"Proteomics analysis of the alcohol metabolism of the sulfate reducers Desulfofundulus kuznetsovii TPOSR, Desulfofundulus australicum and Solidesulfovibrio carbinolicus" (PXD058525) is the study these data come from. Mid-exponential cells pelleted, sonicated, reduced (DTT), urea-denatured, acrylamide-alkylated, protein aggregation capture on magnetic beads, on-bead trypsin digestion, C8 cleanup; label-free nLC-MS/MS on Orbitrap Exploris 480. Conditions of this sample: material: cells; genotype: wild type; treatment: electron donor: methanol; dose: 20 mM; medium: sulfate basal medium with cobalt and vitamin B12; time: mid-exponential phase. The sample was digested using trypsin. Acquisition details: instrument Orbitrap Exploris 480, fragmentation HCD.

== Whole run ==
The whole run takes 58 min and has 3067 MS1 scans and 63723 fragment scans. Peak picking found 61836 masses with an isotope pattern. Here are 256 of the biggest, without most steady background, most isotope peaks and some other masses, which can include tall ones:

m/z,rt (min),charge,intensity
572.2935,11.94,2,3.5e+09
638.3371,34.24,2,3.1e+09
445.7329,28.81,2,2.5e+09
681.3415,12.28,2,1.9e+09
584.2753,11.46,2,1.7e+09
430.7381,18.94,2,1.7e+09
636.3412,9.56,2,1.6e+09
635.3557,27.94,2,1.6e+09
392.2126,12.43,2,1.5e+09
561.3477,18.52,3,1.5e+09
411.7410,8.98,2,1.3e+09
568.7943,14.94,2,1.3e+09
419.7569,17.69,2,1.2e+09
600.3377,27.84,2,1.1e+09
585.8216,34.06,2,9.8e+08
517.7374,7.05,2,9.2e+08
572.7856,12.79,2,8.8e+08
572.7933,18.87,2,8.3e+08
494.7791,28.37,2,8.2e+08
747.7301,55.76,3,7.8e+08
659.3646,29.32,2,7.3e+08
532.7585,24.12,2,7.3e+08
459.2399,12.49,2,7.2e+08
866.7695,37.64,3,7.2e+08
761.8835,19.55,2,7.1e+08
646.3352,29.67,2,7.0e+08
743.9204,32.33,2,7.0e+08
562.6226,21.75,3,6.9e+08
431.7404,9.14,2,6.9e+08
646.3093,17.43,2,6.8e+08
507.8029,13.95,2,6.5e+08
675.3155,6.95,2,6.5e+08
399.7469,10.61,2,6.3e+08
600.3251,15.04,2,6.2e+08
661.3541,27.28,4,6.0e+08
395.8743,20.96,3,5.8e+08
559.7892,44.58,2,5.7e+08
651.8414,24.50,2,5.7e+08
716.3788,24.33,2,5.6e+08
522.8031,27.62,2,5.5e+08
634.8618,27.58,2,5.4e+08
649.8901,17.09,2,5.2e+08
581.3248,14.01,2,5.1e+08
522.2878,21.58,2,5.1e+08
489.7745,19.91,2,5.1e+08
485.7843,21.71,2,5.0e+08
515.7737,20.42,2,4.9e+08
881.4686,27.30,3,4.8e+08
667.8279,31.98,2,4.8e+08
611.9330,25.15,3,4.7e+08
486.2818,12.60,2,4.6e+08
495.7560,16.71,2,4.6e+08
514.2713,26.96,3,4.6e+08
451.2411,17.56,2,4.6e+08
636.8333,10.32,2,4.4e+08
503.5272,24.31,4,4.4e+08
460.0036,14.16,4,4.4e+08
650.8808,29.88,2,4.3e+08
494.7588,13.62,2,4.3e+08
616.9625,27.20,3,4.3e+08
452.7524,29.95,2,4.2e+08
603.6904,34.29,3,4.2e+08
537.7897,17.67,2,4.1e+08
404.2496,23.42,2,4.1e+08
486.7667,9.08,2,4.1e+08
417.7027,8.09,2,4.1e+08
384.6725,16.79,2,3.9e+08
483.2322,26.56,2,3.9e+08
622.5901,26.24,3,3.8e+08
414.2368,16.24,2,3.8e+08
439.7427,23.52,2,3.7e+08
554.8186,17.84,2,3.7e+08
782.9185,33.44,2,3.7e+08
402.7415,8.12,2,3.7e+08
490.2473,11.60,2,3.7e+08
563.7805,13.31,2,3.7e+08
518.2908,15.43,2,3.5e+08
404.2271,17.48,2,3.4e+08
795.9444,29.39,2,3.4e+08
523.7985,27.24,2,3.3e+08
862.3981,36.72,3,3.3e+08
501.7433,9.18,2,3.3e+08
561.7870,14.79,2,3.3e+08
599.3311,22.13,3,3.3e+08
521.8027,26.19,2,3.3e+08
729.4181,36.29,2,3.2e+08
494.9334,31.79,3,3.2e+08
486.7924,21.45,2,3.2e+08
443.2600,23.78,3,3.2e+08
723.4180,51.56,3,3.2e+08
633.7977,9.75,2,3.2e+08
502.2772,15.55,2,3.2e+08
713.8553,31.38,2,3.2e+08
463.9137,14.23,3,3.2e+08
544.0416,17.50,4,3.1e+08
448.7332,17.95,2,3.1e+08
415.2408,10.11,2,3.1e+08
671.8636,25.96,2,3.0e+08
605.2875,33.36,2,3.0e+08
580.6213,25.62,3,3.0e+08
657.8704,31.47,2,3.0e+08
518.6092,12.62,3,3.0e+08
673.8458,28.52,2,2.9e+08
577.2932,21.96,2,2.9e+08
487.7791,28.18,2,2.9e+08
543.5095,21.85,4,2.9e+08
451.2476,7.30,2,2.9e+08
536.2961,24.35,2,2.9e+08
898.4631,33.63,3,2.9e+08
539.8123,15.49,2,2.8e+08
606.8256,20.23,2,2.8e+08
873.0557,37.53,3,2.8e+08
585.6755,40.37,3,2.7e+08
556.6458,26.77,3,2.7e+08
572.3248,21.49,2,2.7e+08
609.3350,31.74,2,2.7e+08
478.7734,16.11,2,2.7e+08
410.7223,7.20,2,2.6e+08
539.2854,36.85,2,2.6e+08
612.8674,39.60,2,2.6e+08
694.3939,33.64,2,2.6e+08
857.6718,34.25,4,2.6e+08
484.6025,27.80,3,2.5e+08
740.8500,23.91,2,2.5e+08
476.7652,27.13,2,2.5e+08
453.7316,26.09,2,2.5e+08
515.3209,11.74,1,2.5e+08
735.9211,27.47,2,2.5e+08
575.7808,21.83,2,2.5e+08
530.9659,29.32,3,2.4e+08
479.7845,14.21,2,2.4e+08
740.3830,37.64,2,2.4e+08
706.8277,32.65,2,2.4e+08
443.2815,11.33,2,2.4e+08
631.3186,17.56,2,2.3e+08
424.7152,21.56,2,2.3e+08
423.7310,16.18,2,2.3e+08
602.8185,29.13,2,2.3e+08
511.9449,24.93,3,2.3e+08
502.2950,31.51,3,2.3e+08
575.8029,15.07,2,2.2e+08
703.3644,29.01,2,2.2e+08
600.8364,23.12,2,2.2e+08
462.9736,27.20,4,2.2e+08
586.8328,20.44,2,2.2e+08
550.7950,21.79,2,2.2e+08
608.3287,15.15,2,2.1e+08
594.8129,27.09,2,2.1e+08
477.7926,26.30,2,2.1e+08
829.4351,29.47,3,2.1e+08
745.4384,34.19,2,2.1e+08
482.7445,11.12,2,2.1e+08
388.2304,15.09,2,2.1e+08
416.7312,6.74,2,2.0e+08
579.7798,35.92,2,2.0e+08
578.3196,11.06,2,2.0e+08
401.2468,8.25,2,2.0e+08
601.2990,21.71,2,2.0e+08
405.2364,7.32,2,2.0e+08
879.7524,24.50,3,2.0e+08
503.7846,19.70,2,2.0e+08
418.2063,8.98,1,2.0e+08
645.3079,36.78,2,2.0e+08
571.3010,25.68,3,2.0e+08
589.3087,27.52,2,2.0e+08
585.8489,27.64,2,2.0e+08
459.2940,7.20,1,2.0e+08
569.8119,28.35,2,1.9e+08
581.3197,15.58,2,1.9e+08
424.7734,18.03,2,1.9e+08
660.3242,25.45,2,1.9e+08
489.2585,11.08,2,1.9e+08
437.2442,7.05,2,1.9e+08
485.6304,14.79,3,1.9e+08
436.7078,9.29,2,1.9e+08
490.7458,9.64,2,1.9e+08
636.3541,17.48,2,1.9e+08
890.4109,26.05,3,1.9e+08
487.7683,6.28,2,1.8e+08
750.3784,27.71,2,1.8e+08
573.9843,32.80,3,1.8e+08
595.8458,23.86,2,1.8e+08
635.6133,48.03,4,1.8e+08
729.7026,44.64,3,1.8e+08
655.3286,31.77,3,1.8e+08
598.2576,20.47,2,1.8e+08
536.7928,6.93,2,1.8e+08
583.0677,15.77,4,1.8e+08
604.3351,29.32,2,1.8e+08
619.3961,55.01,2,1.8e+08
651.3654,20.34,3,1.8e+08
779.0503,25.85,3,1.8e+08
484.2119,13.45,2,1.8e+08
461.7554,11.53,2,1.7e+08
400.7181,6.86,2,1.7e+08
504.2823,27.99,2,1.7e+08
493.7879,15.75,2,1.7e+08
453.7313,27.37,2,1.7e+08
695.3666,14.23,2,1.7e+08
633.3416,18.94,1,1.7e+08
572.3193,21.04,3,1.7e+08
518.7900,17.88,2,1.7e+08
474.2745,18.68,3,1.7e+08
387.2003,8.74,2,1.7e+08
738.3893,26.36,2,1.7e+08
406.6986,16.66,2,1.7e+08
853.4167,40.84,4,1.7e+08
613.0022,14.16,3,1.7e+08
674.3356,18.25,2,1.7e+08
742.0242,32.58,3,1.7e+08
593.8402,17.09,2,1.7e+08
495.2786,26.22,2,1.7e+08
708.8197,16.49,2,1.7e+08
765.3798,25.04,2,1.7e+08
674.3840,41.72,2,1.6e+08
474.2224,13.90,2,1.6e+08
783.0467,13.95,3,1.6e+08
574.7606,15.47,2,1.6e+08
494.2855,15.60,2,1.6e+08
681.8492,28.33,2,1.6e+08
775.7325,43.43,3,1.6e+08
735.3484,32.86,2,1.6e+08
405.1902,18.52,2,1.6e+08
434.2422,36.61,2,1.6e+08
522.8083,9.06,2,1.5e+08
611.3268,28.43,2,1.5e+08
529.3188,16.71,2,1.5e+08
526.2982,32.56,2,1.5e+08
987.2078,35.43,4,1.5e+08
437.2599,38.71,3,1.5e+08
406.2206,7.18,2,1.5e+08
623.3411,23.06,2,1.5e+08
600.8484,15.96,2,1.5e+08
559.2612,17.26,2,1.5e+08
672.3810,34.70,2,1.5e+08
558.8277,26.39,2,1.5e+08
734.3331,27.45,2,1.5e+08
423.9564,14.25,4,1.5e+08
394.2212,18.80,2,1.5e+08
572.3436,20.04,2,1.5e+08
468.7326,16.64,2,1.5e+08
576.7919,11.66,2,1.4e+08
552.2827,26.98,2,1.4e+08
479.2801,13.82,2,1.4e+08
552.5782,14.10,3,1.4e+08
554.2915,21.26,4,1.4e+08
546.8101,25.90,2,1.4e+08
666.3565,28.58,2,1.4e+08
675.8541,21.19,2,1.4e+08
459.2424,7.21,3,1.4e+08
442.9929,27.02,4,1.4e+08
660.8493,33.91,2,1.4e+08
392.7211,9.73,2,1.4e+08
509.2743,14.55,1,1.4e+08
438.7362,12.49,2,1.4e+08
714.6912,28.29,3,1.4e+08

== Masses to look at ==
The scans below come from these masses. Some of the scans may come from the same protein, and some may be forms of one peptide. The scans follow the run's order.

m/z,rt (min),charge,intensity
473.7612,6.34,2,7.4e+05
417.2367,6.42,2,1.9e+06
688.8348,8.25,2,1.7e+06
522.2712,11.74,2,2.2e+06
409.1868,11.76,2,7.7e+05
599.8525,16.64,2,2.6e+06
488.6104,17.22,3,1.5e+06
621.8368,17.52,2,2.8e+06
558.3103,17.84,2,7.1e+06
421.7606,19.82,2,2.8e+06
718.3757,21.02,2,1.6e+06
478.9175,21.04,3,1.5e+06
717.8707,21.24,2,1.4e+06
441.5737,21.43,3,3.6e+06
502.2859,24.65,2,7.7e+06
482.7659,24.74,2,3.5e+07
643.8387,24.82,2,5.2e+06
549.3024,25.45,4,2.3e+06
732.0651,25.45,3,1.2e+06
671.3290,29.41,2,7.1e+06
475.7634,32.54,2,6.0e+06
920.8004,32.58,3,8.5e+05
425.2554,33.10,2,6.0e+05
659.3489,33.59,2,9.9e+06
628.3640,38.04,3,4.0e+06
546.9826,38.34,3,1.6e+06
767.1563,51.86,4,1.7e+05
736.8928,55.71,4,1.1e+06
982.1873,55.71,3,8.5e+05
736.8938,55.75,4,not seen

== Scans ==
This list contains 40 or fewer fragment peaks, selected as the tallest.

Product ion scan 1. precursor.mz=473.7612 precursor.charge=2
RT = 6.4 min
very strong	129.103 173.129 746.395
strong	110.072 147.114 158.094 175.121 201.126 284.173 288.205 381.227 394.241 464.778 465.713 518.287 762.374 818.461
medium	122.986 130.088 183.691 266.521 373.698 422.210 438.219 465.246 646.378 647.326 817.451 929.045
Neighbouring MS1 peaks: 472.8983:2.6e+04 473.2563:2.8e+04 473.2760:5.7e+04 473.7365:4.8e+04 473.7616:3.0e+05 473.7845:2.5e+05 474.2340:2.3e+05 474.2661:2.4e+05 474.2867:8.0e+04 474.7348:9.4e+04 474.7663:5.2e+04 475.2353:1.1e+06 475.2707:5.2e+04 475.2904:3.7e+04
Fragment ions: y1-H2O 129.103; a2 173.129; y6 746.395; b2 201.126; y1 147.114; y3 381.227; y4 518.287; immonium H 110.072; y2 284.173; y5 647.326; y6++ 373.698; parent-NH3++ 465.246; y1-NH3 130.088
Possible sequences:
#1 TVVEHPHK [99%]

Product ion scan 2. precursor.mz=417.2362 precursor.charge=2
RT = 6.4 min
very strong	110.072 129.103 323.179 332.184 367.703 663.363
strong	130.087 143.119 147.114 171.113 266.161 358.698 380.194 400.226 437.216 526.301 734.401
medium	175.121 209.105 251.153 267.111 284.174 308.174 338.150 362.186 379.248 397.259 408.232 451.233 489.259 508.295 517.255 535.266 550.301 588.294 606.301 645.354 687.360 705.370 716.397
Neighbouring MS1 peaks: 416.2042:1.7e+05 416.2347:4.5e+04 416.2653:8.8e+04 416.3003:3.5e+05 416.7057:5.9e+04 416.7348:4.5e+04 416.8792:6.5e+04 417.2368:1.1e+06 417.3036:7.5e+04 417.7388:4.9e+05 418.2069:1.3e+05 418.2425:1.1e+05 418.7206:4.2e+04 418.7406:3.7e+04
Fragment ions: y5++ 332.184; y6++ 367.703; y5-H2O++ 323.179; y1-H2O 129.103; y5 663.363; immonium H 110.072; y1 147.114; a2 143.119; y4 526.301; y1-NH3 130.087; y6 734.401; y6-H2O++ 358.698; b4 437.216; b2 171.113; int HEL 380.194; y2-H2O 266.161; y4-H2O 508.295; b5 550.301; parent-H2O++ 408.232; y3 397.259; y2 284.174; b3 308.174; int HELH 517.255; int HE 267.111; int AHEL 451.233; y5-H2O 645.354; int HEL-H2O 362.186; b6 687.360; int AH 209.105; int LH 251.153; int AHE 338.150; y3-H2O 379.248
Possible sequences:
#1 VAHELHK [99%]

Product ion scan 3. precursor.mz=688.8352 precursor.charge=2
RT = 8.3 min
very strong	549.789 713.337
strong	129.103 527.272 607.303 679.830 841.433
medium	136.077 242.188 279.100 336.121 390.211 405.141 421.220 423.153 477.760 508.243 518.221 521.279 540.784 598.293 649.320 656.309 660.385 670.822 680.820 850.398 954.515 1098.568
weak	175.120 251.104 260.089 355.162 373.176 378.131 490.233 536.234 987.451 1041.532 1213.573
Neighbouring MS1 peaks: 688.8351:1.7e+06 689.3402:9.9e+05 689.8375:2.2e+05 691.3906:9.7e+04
Fragment ions: y7 713.337; y11++ 549.789; y8 841.433; parent-H2O++ 679.830; y12++ 607.303; y5 527.272; y8++ 421.220; y4 390.211; y9++ 477.760; b4 423.153; y9 954.515; y11-H2O++ 540.784; b4-H2O 405.141; immonium Y 136.077; y6 656.309; y11 1098.568; a5 508.243; y10++ 521.279; b3 336.121; b8 850.398; b2 279.100; int LK 242.188; b5-H2O 518.221; y12-H2O++ 598.293; b9 987.451; y1 175.120; int DGSL 373.176; int DGS 260.089; a2 251.104; b5 536.234
Possible sequences:
#1 YDGSLKGEHGTGR [99%]

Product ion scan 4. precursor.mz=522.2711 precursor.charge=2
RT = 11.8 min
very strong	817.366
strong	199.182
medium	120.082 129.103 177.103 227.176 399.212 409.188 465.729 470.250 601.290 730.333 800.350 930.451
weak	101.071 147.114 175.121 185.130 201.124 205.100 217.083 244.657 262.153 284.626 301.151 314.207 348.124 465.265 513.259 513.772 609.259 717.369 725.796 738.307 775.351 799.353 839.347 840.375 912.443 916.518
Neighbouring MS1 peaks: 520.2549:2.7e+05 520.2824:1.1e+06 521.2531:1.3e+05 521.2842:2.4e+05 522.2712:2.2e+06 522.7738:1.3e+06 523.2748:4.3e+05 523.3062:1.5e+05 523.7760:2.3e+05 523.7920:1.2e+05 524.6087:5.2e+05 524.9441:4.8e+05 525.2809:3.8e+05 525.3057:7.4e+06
Fragment ions: y7 817.366; a2 199.182; y5 601.290; y8 930.451; b2 227.176; y7++ 409.188; y6 730.333; y4 470.250; y8++ 465.729; y3 399.212; y1 175.121; y7-H2O 799.353; int SE 217.083; y2 262.153; y5++ 301.151; int IS 201.124; int SEM 348.124; y8-H2O 912.443; b3 314.207
Possible sequences:
#1 IISEMAHSR [99%]

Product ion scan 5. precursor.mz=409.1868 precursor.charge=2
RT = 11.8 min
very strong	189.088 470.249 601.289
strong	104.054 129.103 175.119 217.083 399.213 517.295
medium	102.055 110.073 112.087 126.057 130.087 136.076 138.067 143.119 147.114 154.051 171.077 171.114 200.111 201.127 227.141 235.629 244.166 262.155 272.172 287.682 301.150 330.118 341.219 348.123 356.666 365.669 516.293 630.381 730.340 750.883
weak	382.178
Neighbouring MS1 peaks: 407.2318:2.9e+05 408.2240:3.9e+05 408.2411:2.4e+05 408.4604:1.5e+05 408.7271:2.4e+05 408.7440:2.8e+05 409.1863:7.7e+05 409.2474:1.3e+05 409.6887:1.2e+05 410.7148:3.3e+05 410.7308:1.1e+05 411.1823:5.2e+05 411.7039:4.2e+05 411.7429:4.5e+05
Relative to scan 4, the neutral mass is about 226.17 Da lighter. The peaks in common include scan 4's y1, y2, y3, y4, y5, y5++ and y6.
Fragment ions: y5 601.289; y4 470.249; a2 189.088; b2 217.083; y3 399.213; y1 175.119; immonium M 104.054; y5++ 301.150; y6-H2O++ 356.666; immonium H 110.073; b3 348.123; immonium E 102.055; y2 262.155; immonium R-NH3 112.087; y6++ 365.669; y6 730.340; y4++ 235.629; b3-H2O 330.118; y3-NH3 382.178
Possible sequences:
#1 SEMAHSR [99%]

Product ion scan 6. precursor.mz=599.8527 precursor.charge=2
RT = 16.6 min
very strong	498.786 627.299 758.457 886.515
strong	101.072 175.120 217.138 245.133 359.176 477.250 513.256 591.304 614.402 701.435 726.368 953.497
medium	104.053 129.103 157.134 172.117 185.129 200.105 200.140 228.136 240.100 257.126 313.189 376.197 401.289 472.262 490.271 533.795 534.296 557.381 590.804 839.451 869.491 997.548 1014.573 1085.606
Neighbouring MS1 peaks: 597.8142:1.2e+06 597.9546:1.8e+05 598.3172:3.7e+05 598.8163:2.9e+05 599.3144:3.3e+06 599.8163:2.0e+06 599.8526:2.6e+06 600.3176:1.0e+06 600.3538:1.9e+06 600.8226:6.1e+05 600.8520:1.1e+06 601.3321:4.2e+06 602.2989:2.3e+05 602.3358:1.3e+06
Fragment ions: y8 758.457; y9 886.515; y10-H2O++ 498.786; immonium Q 101.072; y6 614.402; y7 701.435; y1 175.120; b2 185.129; b3 313.189; a2 157.134; y9-NH3 869.491; y3 401.289; y10-NH3 997.548; y10 1014.573; int AQ 200.105; y5 557.381; int QQ 257.126; y11 1085.606
Possible sequences:
#1 IAQQGSGGVIIR [99%]
Probable second peptide in the scan: MLNLVNHGSGR, charge 2, m/z 599.31; its peaks: b2 245.133; b3 359.176; y4 376.197; b4 472.262; y5 513.256; y6 627.299; y7 726.368; y8 839.451; y9 953.497

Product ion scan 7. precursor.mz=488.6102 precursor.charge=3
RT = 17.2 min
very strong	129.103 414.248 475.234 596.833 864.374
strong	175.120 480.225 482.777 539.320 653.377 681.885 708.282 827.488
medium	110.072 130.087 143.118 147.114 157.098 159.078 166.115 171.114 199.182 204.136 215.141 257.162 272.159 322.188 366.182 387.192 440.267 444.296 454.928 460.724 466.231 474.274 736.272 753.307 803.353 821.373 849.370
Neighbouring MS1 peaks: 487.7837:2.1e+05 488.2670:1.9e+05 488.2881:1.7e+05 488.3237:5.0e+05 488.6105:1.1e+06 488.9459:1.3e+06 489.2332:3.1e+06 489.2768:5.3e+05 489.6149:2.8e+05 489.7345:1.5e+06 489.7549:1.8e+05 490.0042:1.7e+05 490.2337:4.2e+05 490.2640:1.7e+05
Fragment ions: y11++ 596.833; y8++ 414.248; y1 175.120; y10++ 539.320; y9++ 482.777; y12++ 653.377; y13++ 681.885; y8 827.488; immonium H 110.072; b2 159.078; int GI-CO 143.118; y2++ 166.115; b4 387.192; int GI 171.114; b3 272.159; int TI 215.141; y13+++ 454.928
Possible sequences:
#1 TGIDIHPGATIGRR [99%]

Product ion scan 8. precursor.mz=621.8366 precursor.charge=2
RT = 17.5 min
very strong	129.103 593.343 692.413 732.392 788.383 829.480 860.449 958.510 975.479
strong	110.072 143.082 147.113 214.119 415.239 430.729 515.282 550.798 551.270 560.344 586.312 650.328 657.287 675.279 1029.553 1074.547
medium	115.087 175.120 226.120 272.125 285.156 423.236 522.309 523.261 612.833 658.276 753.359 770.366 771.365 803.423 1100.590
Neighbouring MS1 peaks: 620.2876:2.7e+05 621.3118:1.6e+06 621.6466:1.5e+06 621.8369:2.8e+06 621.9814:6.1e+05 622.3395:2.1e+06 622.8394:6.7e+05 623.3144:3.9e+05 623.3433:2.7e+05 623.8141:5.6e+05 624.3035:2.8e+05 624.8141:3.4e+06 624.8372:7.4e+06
Fragment ions: y5 593.343; y7 829.480; y6 692.413; y8 958.510; y7++ 415.239; y10++ 550.798; b3 214.119; b2 143.082; y11++ 586.312; y9++ 515.282; immonium H 110.072; b7 650.328; y9 1029.553; y1 175.120; parent-H2O++ 612.833; y4 522.309; b4 285.156; a2 115.087; y3 423.236; y10 1100.590; int AAE 272.125
Possible sequences:
#1 AAAAEHVAVTFR [99%]

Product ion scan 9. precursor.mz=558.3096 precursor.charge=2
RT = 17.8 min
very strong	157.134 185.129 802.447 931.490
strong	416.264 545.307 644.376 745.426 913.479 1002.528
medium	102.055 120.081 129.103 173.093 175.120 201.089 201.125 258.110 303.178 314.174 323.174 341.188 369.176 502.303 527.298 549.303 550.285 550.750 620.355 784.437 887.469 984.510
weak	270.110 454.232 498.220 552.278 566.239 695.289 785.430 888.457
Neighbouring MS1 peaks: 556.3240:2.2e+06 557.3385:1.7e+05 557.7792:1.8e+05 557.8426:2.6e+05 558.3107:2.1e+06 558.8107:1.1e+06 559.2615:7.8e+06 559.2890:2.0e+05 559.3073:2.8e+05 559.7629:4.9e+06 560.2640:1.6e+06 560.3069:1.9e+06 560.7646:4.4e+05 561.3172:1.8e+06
Fragment ions: y8 931.490; y7 802.447; b2 185.129; a2 157.134; y4 545.307; y9 1002.528; y5 644.376; y8-H2O 913.479; y3 416.264; y6 745.426; y1 175.120; int TV 201.125; int AE 201.089; immonium E 102.055; y2 303.178; y7-H2O 784.437; parent-H2O++ 549.303; b3 314.174; int AE-CO 173.093; y9-H2O 984.510; int AEG 258.110; y4-H2O 527.298; b5-H2O 454.232
Possible sequences:
#1 LAEGTVELQR [99%]

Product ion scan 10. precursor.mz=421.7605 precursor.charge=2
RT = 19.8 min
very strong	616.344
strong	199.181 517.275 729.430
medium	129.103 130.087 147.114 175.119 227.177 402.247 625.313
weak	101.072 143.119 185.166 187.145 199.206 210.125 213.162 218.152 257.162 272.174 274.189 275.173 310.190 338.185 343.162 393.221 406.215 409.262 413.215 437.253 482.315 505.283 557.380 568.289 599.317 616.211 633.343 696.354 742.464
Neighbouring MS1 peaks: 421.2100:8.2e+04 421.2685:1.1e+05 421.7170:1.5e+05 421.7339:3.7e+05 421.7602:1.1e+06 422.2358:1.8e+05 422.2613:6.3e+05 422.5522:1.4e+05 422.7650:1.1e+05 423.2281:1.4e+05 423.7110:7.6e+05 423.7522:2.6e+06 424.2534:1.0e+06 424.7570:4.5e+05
Fragment ions: y5 616.344; a2 199.181; y4 517.275; y6 729.430; b2 227.177; y3 402.247; y1 175.119; int LV-CO 185.166; int VDQ 343.162; y5-NH3 599.317; y2 274.189; int LV 213.162; y2-NH3 257.162; immonium Q 101.072
Possible sequences:
#1 LLVDQVR [95%]

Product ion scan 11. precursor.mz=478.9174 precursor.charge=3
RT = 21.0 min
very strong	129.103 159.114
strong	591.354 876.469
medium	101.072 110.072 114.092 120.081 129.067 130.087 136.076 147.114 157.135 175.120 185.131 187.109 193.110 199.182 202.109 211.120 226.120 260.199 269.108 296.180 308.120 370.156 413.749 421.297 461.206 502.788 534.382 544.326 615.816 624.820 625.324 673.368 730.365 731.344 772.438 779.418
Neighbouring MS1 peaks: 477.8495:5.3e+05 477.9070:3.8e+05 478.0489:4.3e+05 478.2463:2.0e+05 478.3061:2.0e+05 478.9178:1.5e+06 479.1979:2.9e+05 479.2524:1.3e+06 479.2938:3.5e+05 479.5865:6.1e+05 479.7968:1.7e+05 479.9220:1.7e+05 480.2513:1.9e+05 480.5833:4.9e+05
Fragment ions: a2 159.114; y1-H2O 129.103; y8 876.469; y5 591.354; y11-H2O++ 615.816; b2 187.109; y1 147.114; immonium Y 136.076; y1-NH3 130.087; y11++ iso1 625.324; y7 779.418; y9++ 502.788; y11++ 624.820; y5++ 296.180; y2 260.199
Possible sequences:
#1 SVEDKPGMPAYLK [99%]

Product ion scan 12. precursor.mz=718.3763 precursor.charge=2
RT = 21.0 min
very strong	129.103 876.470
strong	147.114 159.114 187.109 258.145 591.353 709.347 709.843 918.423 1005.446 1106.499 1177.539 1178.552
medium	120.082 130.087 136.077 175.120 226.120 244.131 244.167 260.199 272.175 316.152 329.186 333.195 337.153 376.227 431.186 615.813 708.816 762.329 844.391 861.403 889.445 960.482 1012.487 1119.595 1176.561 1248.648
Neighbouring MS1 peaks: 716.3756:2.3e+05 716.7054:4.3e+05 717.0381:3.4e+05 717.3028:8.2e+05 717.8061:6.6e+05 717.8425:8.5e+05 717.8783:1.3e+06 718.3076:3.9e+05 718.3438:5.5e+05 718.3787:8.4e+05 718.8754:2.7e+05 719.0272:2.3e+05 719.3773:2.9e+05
Fragment ions: y8 876.470; y1-H2O 129.103; a2 159.114; b2 187.109; y1 147.114; y5 591.353; immonium Y 136.077; int DK 244.131; y1-NH3 130.087; y11 1248.648; y2 260.199; b10 1012.487; b8 844.391; y11-H2O++ 615.813; b3 316.152; y10 1119.595
Possible sequences:
#1 SVEDKPGMPAYLK selected as M+1 [99%]

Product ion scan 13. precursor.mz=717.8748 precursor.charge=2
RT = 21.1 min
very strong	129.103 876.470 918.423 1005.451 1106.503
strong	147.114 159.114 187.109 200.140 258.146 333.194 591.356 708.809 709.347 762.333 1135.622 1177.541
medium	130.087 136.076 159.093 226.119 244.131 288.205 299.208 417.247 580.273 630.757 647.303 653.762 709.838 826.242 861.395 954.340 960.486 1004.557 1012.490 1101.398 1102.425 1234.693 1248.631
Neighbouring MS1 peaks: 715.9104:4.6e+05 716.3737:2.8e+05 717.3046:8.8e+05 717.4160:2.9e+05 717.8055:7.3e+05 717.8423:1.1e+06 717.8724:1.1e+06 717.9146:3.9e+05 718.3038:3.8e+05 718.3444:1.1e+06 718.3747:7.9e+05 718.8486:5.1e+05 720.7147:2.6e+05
The same neutral mass as scan 11, in a different charge state and at about the same time. The peaks in common include scan 11's b2, y1, y5 and y8.
Fragment ions: y1-H2O 129.103; y8 876.470; a2 159.114; y1 147.114; b2 187.109; parent-NH3++ 709.347; y5 591.356; y1-NH3 130.087; immonium Y 136.076; y9 1004.557; y11 1248.631; b10 1012.490
Possible sequences:
#1 SVEDKPGMPAYLK [99%]
Probable second peptide in the scan: SGIATSGVDDDELR, charge 2, m/z 717.84; its peaks: b3 258.146; y2 288.205; y3 417.247; y5 647.303; y6 762.333; y7 861.395; y8 918.423; y9 1005.451; y10 1106.503; y11 1177.541

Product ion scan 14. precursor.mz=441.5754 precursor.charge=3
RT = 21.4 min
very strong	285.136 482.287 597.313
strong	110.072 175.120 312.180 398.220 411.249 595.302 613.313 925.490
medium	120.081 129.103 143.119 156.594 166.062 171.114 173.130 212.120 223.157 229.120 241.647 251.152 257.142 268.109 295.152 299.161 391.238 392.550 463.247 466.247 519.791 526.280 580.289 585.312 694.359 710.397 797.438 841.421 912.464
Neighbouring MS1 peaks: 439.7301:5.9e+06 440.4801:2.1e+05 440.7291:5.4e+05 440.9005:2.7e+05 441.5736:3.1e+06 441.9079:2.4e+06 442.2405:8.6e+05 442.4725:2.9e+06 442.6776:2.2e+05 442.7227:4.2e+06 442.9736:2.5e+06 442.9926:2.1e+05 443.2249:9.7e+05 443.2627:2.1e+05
Fragment ions: y5 597.313; b2 285.136; y4 482.287; y2 312.180; b6 613.313; y3 411.249; y1 175.120; immonium H 110.072; b6-H2O 595.302; y9 925.490; b3 398.220; int IG-CO 143.119; b5 526.280; int IG 171.114; immonium F 120.081; a2 257.142; y4++ 241.647; y5++ 299.161; y7 797.438; y9++ 463.247; b8 841.421; y6 710.397; y2++ 156.594; y2-NH3 295.152; int HI 251.152; y11+++ 392.550; y10++ 519.791; y5-NH3 580.289; int HI-CO 223.157; int LD 229.120; b9 912.464
Possible sequences:
#1 FHIGASLDAVHR [99%]

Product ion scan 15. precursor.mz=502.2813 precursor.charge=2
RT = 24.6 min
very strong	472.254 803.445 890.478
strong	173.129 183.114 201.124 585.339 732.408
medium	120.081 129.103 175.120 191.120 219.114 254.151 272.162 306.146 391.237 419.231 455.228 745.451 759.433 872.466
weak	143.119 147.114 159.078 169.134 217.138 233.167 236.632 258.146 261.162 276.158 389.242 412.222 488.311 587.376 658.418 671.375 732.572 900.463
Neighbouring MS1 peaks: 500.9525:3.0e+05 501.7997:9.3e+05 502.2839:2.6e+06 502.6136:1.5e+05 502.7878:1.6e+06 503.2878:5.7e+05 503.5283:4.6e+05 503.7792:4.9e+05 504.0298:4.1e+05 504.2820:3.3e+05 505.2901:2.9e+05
Fragment ions: y4 472.254; y8 890.478; y7 803.445; y6 732.408; y5 585.339; a2 173.129; b2 201.124; b2-H2O 183.114; b3-H2O 254.151; int SAF 306.146; immonium F 120.081; y4-NH3 455.228; y1 175.120; b4 419.231; a4 391.237; int AF 219.114; b3 272.162; y8-H2O 872.466; int AF-CO 191.120; int FI-CO 233.167; y4++ 236.632; int SA 159.078; int FI 261.162
Possible sequences:
#1 ISAFIPAER [90%]
Probable second peptide in the scan: SGLSAVVLEK, charge 2, m/z 501.80; its peaks: y1 147.114; b3 258.146; y2 276.158; y3 389.242; y4 488.311; y5 587.376; y6 658.418; y7 745.451

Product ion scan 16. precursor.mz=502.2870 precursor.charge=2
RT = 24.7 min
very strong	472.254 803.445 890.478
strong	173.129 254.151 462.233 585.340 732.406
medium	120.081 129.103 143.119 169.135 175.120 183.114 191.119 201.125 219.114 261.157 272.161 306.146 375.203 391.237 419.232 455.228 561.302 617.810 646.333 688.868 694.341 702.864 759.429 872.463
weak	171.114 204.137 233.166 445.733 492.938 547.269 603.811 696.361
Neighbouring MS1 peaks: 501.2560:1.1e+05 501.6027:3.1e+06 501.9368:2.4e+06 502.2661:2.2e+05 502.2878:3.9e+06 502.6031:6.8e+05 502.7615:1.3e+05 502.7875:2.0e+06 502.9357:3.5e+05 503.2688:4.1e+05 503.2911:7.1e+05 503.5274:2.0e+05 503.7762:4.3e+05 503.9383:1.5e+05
Same precursor as scan 15 and at about the same time. The peaks in common include scan 15's b3, b4, y1, y4, y5, y6, y7 and y8.
Fragment ions: y4 472.254; y8 890.478; y7 803.445; y6 732.406; y5 585.340; b3-H2O 254.151; a2 173.129; b2-H2O 183.114; b2 201.125; int SAF 306.146; y4-NH3 455.228; y1 175.120; immonium F 120.081; a4 391.237; b4 419.232; y3 375.203; int AF 219.114; b3 272.161; y8-H2O 872.463; int AF-CO 191.119
Possible sequences:
#1 ISAFIPAER [99%]

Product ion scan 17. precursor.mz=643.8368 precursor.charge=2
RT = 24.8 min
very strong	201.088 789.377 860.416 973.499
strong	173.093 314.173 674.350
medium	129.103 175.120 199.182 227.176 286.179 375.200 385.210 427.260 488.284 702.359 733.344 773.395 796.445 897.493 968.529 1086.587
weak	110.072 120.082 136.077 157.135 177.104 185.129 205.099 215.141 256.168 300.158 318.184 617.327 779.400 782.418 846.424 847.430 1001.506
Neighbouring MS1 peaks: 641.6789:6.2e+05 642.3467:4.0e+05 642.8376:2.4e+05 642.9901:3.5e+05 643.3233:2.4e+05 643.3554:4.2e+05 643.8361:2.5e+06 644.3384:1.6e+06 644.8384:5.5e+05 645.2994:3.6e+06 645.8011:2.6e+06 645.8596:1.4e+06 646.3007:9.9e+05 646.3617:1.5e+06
Fragment ions: y8 860.416; y9 973.499; b2 201.088; y7 789.377; y6 674.350; b3 314.173; a2 173.093; y10 1086.587; y1 175.120; int IL-CO 199.182; y4 488.284; int IL 227.176; b4 427.260; y3 375.200; a3 286.179; int LA 185.129; int LA-CO 157.135; y5 617.327; int LAD 300.158
Possible sequences:
#1 AEILADGELAER [99%]

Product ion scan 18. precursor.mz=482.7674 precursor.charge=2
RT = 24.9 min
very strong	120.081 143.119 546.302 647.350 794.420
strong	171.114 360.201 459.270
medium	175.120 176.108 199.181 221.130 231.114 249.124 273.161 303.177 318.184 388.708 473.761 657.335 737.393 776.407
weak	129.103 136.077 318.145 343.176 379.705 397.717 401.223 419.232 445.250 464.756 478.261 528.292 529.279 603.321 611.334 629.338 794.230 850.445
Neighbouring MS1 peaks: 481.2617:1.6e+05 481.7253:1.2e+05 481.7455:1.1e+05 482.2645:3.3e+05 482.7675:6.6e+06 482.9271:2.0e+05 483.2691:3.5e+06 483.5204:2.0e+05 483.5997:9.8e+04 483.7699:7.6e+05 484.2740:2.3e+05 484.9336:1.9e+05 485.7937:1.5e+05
Fragment ions: immonium F 120.081; y7 647.350; y6 546.302; y8 794.420; a2 143.119; y4 360.201; y5 459.270; b2 171.114; y8-H2O++ 388.708; int FT-CO 221.130; int FT 249.124; y8-H2O 776.407; parent-H2O++ 473.761; b3 318.184; y1 175.120; int FT-H2O 231.114; y3 303.177; y4-NH3 343.176; y7-H2O 629.338; b4 419.232; y9-H2O++ 445.250; y6-H2O 528.292; y6-NH3 529.279; b4-H2O 401.223; y8++ 397.717
Possible sequences:
#1 GLFTSVGGAR [99%]

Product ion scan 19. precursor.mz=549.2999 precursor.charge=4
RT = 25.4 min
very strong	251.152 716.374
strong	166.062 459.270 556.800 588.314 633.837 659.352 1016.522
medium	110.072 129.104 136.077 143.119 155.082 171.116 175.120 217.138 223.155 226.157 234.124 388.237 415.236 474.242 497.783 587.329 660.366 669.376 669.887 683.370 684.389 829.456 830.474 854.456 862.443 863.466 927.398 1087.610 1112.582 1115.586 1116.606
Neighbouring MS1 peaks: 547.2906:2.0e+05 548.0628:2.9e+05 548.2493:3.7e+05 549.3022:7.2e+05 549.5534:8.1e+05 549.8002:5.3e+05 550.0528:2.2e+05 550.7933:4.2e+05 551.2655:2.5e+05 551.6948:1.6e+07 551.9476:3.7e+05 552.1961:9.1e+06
Fragment ions: y7 716.374; b2 251.152; b13++ 633.837; b11++ 556.800; y5 588.314; y4 459.270; y6 659.352; b14++ 683.370; b11 1112.582; y8 829.456; int IG-CO 143.119; int PG 155.082; immonium H 110.072; y1 175.120; a2 223.155; int IG 171.116; y3 388.237; y8++ 415.236
Possible sequences:
#1 IHPGAGHISLEPGVIGAEANVR [90%]

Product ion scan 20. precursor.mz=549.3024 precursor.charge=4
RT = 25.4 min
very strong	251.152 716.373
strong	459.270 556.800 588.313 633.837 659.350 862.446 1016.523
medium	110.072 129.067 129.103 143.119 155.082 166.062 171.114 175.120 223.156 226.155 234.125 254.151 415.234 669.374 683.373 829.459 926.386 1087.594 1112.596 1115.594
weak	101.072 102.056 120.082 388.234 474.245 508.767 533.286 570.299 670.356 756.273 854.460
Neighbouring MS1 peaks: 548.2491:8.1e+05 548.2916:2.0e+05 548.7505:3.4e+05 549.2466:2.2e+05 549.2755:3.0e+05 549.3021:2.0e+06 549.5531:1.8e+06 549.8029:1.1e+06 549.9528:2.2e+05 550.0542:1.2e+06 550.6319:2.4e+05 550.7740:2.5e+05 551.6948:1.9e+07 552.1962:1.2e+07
The same precursor as scan 19 and at about the same time. Recurring here: scan 19's y1, y3, y4, y5, y6, y7, y8 and y8++.
Fragment ions: y7 716.373; b2 251.152; b13++ 633.837; y5 588.313; y4 459.270; b11++ 556.800; y6 659.350; b14++ 683.373; y8 829.459; int IG-CO 143.119; b11 1112.596; int PG 155.082; int IG 171.114; y1 175.120; a2 223.156; immonium H 110.072; int PGV 254.151; y8++ 415.234; int GA 129.067; int GA-CO 101.072; b6 533.286; y3 388.234; immonium E 102.056; y5-H2O 570.299
Possible sequences:
#1 IHPGAGHISLEPGVIGAEANVR [99%]

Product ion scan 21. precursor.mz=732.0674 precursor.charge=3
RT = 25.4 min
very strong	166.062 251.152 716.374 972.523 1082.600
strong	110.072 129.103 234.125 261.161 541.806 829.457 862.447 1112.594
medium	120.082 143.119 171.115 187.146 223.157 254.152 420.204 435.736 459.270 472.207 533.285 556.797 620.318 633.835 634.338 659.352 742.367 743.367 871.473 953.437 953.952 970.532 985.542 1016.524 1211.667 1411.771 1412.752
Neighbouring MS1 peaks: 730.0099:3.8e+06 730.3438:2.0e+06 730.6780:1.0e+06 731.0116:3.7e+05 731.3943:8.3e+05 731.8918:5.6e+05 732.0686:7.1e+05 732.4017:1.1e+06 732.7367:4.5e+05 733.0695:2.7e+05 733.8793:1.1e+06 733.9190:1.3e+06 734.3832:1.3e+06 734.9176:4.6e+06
The same neutral mass as scan 20, in a different charge state and at about the same time. Shared peaks include scan 20's b6, b11, b11++, b13++, y4, y6, y7 and y8.
Fragment ions: b2 251.152; y7 716.374; y11 1082.600; y20++ 972.523; y8 829.457; b11 1112.594; immonium H 110.072; y11++ 541.806; b6 533.285; y14 1411.771; a2 223.157; int PGV 254.152; y10 985.542; int PGAGH 420.204; int IG 171.115; b9++ 435.736; b13++ iso1 634.338; b11++ 556.797; b13++ 633.835; y6 659.352; y4 459.270; int IG-CO 143.119
Possible sequences:
#1 IHPGAGHISLEPGVIGAEANVR [99%]

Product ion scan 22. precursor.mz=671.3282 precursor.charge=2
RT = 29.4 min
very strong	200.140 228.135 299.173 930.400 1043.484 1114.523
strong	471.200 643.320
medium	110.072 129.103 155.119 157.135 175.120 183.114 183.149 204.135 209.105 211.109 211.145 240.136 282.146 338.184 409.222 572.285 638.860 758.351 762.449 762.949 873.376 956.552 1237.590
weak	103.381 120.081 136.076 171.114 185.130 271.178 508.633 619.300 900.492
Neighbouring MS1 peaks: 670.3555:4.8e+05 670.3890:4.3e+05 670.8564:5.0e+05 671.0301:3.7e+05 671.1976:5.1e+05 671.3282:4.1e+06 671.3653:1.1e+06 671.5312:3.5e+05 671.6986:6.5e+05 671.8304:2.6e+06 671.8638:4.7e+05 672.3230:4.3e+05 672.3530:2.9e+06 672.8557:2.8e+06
Fragment ions: y8 930.400; y10 1114.523; b2 228.135; y9 1043.484; a2 200.140; b3 299.173; y5 643.320; y6 758.351; y2 338.184; y7 873.376; y1 175.120; int LA-CO 157.135; b3-NH3 282.146; y4 572.285; b2-NH3 211.109; a3 271.178; int LA 185.130; immonium F 120.081; immonium Y 136.076; int LG 171.114
Possible sequences:
#1 NLALGDDASFYR [99%]

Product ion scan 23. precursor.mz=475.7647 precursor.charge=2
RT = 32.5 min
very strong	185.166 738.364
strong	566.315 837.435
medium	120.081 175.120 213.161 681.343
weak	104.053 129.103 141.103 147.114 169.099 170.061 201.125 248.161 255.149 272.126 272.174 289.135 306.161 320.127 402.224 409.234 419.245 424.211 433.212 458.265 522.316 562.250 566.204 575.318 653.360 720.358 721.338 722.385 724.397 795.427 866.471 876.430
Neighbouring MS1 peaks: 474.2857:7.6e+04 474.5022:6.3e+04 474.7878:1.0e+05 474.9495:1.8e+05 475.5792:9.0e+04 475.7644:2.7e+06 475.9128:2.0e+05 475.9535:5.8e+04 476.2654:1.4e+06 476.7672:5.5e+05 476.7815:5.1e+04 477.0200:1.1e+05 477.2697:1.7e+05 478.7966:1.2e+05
Fragment ions: y6 738.364; a2 185.166; y4 566.315; y7 837.435; b2 213.161; y1 175.120; immonium F 120.081; y5 681.343; y3 419.245; int GDF 320.127; y2-NH3 289.135; y6-NH3 721.338; y2 306.161; int GDFL 433.212; y6-H2O 720.358; immonium M 104.053; int VGD 272.126
Possible sequences:
#1 LVGDFLMR [99%]

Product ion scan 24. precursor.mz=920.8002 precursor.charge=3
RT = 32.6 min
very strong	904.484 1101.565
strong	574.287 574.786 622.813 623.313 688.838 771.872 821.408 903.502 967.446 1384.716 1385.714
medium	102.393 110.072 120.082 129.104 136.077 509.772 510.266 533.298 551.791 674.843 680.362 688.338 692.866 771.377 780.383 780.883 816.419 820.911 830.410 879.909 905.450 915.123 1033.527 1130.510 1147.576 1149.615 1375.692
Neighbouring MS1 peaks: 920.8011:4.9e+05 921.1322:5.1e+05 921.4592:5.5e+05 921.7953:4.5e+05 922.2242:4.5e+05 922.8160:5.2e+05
Fragment ions: y9 1101.565; b7 903.502; b11++ iso1 688.838; y12 iso1 1385.714; b14-NH3++ 821.408; b10++ iso1 623.313; b9++ iso1 574.786; b13-NH3++ 771.872; b9++ 574.287; y12 1384.716; b10++ 622.813; b8++ 509.772; b11++ 688.338; b13-H2O++ 771.377; y7 905.450; b11 1375.692; b13++ iso1 780.883; immonium H 110.072; b14-H2O++ 820.911; b9 1147.576; immonium Y 136.077; b13++ 780.383; y12++ 692.866
Possible sequences:
#1 VYHRPLHDEPMPSVPVLEEVMER selected as M+1 [90%]

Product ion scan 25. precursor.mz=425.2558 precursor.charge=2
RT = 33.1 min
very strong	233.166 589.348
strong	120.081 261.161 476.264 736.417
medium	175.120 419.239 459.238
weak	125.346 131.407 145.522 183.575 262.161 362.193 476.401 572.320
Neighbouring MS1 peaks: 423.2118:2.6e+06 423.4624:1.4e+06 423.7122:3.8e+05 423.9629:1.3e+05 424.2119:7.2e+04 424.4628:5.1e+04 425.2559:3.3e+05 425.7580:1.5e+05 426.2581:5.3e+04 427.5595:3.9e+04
Fragment ions: y5 589.348; a2 233.166; y4 476.264; y6 736.417; immonium F 120.081; b2 261.161; y4-NH3 459.238; y3 419.239; y1 175.120; y5-NH3 572.320
Possible sequences:
#1 IFLGPFR [99%]

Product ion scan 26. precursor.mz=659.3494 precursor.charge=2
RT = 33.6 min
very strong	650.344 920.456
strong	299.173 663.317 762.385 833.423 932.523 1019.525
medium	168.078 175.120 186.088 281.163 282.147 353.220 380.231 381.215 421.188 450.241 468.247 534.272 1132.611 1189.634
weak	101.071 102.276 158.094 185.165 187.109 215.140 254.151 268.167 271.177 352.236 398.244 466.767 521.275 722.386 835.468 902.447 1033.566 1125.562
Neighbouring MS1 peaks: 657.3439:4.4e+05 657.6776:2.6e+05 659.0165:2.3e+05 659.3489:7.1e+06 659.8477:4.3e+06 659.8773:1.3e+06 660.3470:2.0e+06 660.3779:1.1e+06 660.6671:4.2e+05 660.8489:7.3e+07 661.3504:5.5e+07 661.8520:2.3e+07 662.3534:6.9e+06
Fragment ions: y8 920.456; parent-H2O++ 650.344; y9 1019.525; b3 299.173; y7 833.423; y6 762.385; y5 663.317; b2 186.088; y1 175.120; y4 534.272; y10 1132.611; b3-NH3 282.147; b2-H2O 168.078; y11 1189.634; b3-H2O 281.163; b4-H2O 380.231; b4-NH3 381.215; b5-NH3 468.247; y3 421.188; a3 271.177; a1 101.071; b4 398.244; y8-H2O 902.447; a2 158.094; int VS 187.109; b11-H2O 1125.562
Possible sequences:
#1 QGLVSAVELMDR [99%]

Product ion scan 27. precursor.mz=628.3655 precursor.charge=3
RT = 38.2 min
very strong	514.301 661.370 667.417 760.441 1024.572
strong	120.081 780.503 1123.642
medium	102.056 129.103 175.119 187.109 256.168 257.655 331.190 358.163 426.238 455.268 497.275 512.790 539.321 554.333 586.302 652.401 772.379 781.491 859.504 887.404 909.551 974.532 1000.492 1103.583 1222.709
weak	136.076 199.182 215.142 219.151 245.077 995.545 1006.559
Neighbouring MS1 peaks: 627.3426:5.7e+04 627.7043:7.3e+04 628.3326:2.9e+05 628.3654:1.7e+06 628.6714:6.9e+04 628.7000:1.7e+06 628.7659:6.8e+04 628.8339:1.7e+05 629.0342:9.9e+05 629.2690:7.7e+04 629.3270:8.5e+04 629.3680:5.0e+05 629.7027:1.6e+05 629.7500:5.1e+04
Fragment ions: y5 661.370; y4 514.301; y6 760.441; b10 1024.572; b7 667.417; b11 1123.642; b8 780.503; immonium F 120.081; b6 554.333; y8 974.532; b10++ 512.790; y4++ 257.655; y7 859.504; int IED 358.163; y5++ 331.190; y1 175.119; y9 1103.583; b12 1222.709; int PGTAVI 539.321; b9 909.551; immonium E 102.056; int PGTAV 426.238; b5 455.268; y4-NH3 497.275; int ED 245.077; b10-H2O 1006.559
Possible sequences:
#1 KPGTAVIIEDVVFPIER [99%]

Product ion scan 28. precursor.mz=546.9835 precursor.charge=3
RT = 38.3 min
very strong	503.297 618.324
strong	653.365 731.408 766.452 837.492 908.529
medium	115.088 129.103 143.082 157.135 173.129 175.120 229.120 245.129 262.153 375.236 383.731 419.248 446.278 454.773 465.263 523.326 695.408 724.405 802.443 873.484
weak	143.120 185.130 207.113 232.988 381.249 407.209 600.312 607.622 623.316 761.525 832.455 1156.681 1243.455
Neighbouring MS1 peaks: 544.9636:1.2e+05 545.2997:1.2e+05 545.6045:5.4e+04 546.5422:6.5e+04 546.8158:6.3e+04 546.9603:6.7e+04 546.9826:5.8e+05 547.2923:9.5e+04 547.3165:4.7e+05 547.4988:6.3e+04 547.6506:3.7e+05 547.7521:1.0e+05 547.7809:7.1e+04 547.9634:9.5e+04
Fragment ions: y6 618.324; y5 503.297; y7 731.408; b8 766.452; b10 908.529; b7 653.365; b9 837.492; y8 802.443; b9++ 419.248; a2 115.088; y9 873.484; b8++ 383.731; b16-NH3++ 724.405; b2 143.082; int LA-CO 157.135; y3 375.236; int PGLLAA 523.326; y4 446.278; y1 175.120; y2-NH3 245.129; y2 262.153; int ID 229.120; b10++ 454.773; int LA 185.130; y6-H2O 600.312; y12 1156.681; int PGLL 381.249
Possible sequences:
#1 AADKPGLLAAIDGALSR [99%]

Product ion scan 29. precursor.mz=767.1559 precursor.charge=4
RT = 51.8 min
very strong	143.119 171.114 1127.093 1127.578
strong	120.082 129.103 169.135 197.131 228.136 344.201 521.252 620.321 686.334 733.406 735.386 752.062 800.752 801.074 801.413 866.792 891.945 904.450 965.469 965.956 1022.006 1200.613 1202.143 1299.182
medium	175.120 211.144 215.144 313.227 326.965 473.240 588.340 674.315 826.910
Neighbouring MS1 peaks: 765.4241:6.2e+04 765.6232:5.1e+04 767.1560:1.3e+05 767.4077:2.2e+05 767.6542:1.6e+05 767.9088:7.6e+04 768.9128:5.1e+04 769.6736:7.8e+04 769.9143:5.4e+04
Fragment ions: y18++ 1127.093; a2 143.119; b2 171.114; int PV 197.131; int PV-CO 169.135; y16++ 1022.006; b3 228.136; y15++ 965.469; immonium F 120.082; y19+++ 800.752; y19++ 1200.613; int PVF 344.201; y14++ 891.945; int PL 211.144; int EPVF 473.240; y1 175.120
Possible sequences:
#1 VAGIEPVFPLIFMDGKDDYEKLWNIR [90%]

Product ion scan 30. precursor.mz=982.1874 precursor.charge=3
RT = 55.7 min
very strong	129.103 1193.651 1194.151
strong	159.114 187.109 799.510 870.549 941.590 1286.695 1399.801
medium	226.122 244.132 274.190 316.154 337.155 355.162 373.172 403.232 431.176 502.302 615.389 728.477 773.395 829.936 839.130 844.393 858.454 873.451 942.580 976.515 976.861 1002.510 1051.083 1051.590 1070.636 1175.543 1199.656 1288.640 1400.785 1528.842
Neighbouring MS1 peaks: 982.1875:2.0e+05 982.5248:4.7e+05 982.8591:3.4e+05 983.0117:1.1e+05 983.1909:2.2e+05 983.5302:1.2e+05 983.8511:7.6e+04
Fragment ions: y22++ iso1 1194.151; y22++ 1193.651; y12 1286.695; y8 870.549; y9 941.590; a2 159.114; y7 799.510; b2 187.109; y13 1399.801; y14 1528.842; b14++ 773.395; y19++ iso1 1051.590; b12 1288.640; b8 844.393; y11 1199.656; y6 728.477; y10 1070.636; y5 615.389; b4 431.176; parent-NH3+++ 976.515; y19++ 1051.083; y2 274.190; b15++ 829.936; int DK 244.132; b3 316.154; y4 502.302; y3 403.232; b16++ 873.451; b18++ 1002.510; b11 1175.543
Possible sequences:
#1 SVEDKPGMPAYLKELSEEAAAILVEVR [99%]

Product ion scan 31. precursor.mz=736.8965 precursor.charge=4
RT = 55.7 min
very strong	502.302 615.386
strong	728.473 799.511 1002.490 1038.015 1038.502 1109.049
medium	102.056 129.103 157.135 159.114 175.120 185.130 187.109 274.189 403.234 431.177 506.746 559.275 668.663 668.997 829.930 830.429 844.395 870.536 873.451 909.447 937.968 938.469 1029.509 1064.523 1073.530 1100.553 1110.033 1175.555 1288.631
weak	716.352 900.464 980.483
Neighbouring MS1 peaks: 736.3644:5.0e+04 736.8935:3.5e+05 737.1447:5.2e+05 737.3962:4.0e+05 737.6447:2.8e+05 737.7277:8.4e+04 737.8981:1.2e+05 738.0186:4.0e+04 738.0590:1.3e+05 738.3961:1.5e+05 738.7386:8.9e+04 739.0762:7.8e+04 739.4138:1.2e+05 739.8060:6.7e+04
Same neutral mass as scan 30, in a different charge state and at about the same time. Recurring here: scan 30's b16++, b18++, y2, y3, y4, y5, y6 and y7.
Fragment ions: y5 615.386; y4 502.302; y6 728.473; b21++ 1109.049; y7 799.511; b18++ 1002.490; b19++ 1038.015; a2 159.114; b8 844.395; y2 274.189; y3 403.234; b17++ iso1 938.469; b2 187.109; immonium E 102.056; b18+++ iso1 668.997; b20++ 1073.530; b17++ 937.968; b18+++ 668.663; b20-H2O++ 1064.523; b12 1288.631; b5 559.275; b15++ iso1 830.429; b4 431.177; y1 175.120; b15++ 829.930; b10++ 506.746; b16++ 873.451; int AI-CO 157.135; b11 1175.555; int AI 185.130
Possible sequences:
#1 SVEDKPGMPAYLKELSEEAAAILVEVR [99%]

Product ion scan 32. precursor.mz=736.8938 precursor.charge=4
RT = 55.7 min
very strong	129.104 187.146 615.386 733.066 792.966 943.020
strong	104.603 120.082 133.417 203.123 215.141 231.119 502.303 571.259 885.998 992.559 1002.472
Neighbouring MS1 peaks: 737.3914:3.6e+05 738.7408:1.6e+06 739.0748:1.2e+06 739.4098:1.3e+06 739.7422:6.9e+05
The same precursor as scan 31 and at about the same time. Shared peaks include scan 31's b18++, y4 and y5.
Fragment ions: y5 615.386; y4 502.303; b18++ 1002.472
Possible sequences:
#1 SVEDKPGMPAYLKELSEEAAAILVEVR [60%]
#2 another sequence or form [40%]

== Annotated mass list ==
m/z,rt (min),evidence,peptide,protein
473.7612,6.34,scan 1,TVVEHPHK,D-lactate dehydrogenase (cytochrome) (A0A4P6HL31)
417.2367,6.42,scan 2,VAHELHK,Serine acetyltransferase (A0A4P6HPN1)
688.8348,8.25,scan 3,YDGSLKGEHGTGR,D-lactate dehydrogenase (cytochrome) (A0A4P6HL31)
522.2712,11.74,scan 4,IISEMAHSR,Serine acetyltransferase (A0A4P6HPN1)
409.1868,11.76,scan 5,SEMAHSR,Serine acetyltransferase (A0A4P6HPN1)
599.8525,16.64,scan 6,IAQQGSGGVIIR,Serine acetyltransferase (A0A4P6HPN1)
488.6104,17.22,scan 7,TGIDIHPGATIGRR,Serine acetyltransferase (A0A4P6HPN1)
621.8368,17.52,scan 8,AAAAEHVAVTFR,D-lactate dehydrogenase (cytochrome) (A0A4P6HL31)
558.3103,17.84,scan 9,LAEGTVELQR,D-lactate dehydrogenase (cytochrome) (A0A4P6HL31)
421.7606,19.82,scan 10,LLVDQVR,Serine acetyltransferase (A0A4P6HPN1)
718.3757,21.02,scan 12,SVEDKPGMPAYLK selected as M+1,D-lactate dehydrogenase (cytochrome) (A0A4P6HL31)
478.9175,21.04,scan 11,SVEDKPGMPAYLK,D-lactate dehydrogenase (cytochrome) (A0A4P6HL31)
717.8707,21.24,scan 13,SVEDKPGMPAYLK,D-lactate dehydrogenase (cytochrome) (A0A4P6HL31)
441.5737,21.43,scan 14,FHIGASLDAVHR,Serine acetyltransferase (A0A4P6HPN1)
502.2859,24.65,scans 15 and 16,ISAFIPAER,D-lactate dehydrogenase (cytochrome) (A0A4P6HL31)
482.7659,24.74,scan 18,GLFTSVGGAR,D-lactate dehydrogenase (cytochrome) (A0A4P6HL31)
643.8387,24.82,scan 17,AEILADGELAER,D-lactate dehydrogenase (cytochrome) (A0A4P6HL31)
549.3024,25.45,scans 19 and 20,IHPGAGHISLEPGVIGAEANVR,D-lactate dehydrogenase (cytochrome) (A0A4P6HL31)
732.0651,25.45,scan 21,IHPGAGHISLEPGVIGAEANVR,D-lactate dehydrogenase (cytochrome) (A0A4P6HL31)
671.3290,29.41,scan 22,NLALGDDASFYR,D-lactate dehydrogenase (cytochrome) (A0A4P6HL31)
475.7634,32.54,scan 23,LVGDFLMR,Serine acetyltransferase (A0A4P6HPN1)
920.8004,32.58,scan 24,VYHRPLHDEPMPSVPVLEEVMER selected as M+1,Serine acetyltransferase (A0A4P6HPN1)
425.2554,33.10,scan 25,IFLGPFR,D-lactate dehydrogenase (cytochrome) (A0A4P6HL31)
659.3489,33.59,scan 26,QGLVSAVELMDR,D-lactate dehydrogenase (cytochrome) (A0A4P6HL31)
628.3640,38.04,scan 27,KPGTAVIIEDVVFPIER,D-lactate dehydrogenase (cytochrome) (A0A4P6HL31)
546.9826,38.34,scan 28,AADKPGLLAAIDGALSR,D-lactate dehydrogenase (cytochrome) (A0A4P6HL31)
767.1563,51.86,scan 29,VAGIEPVFPLIFMDGKDDYEKLWNIR,D-lactate dehydrogenase (cytochrome) (A0A4P6HL31)
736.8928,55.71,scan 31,SVEDKPGMPAYLKELSEEAAAILVEVR,D-lactate dehydrogenase (cytochrome) (A0A4P6HL31)
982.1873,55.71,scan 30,SVEDKPGMPAYLKELSEEAAAILVEVR,D-lactate dehydrogenase (cytochrome) (A0A4P6HL31)
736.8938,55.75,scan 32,SVEDKPGMPAYLKELSEEAAAILVEVR (uncertain),"D-lactate dehydrogenase (cytochrome) (A0A4P6HL31), if the peptide is right"

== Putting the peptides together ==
- Scans 1, 3, 8, 9, 11, 12, 13, 15, 16, 17, 18, 19, 20, 21, 22, 25, 26, 27, 28, 29, 30 and 31: 16 peptides of D-lactate dehydrogenase (cytochrome) (C3Y92_11995, A0A4P6HL31, Solidesulfovibrio carbinolicus). These scans cover residues 21-48, 69-80, 108-129, 212-223, 272-279, 301-312, 317-386, 388-424 and 477-489 of its 948 residues. Scan 32 may belong here too.
- Scans 2, 4, 5, 6, 7, 10, 14, 23 and 24: 9 peptides of Serine acetyltransferase (C3Y92_07755, A0A4P6HPN1, Solidesulfovibrio carbinolicus). These scans cover residues 33-55, 77-95, 120-127, 170-176, 185-207 and 299-310 of its 315 residues.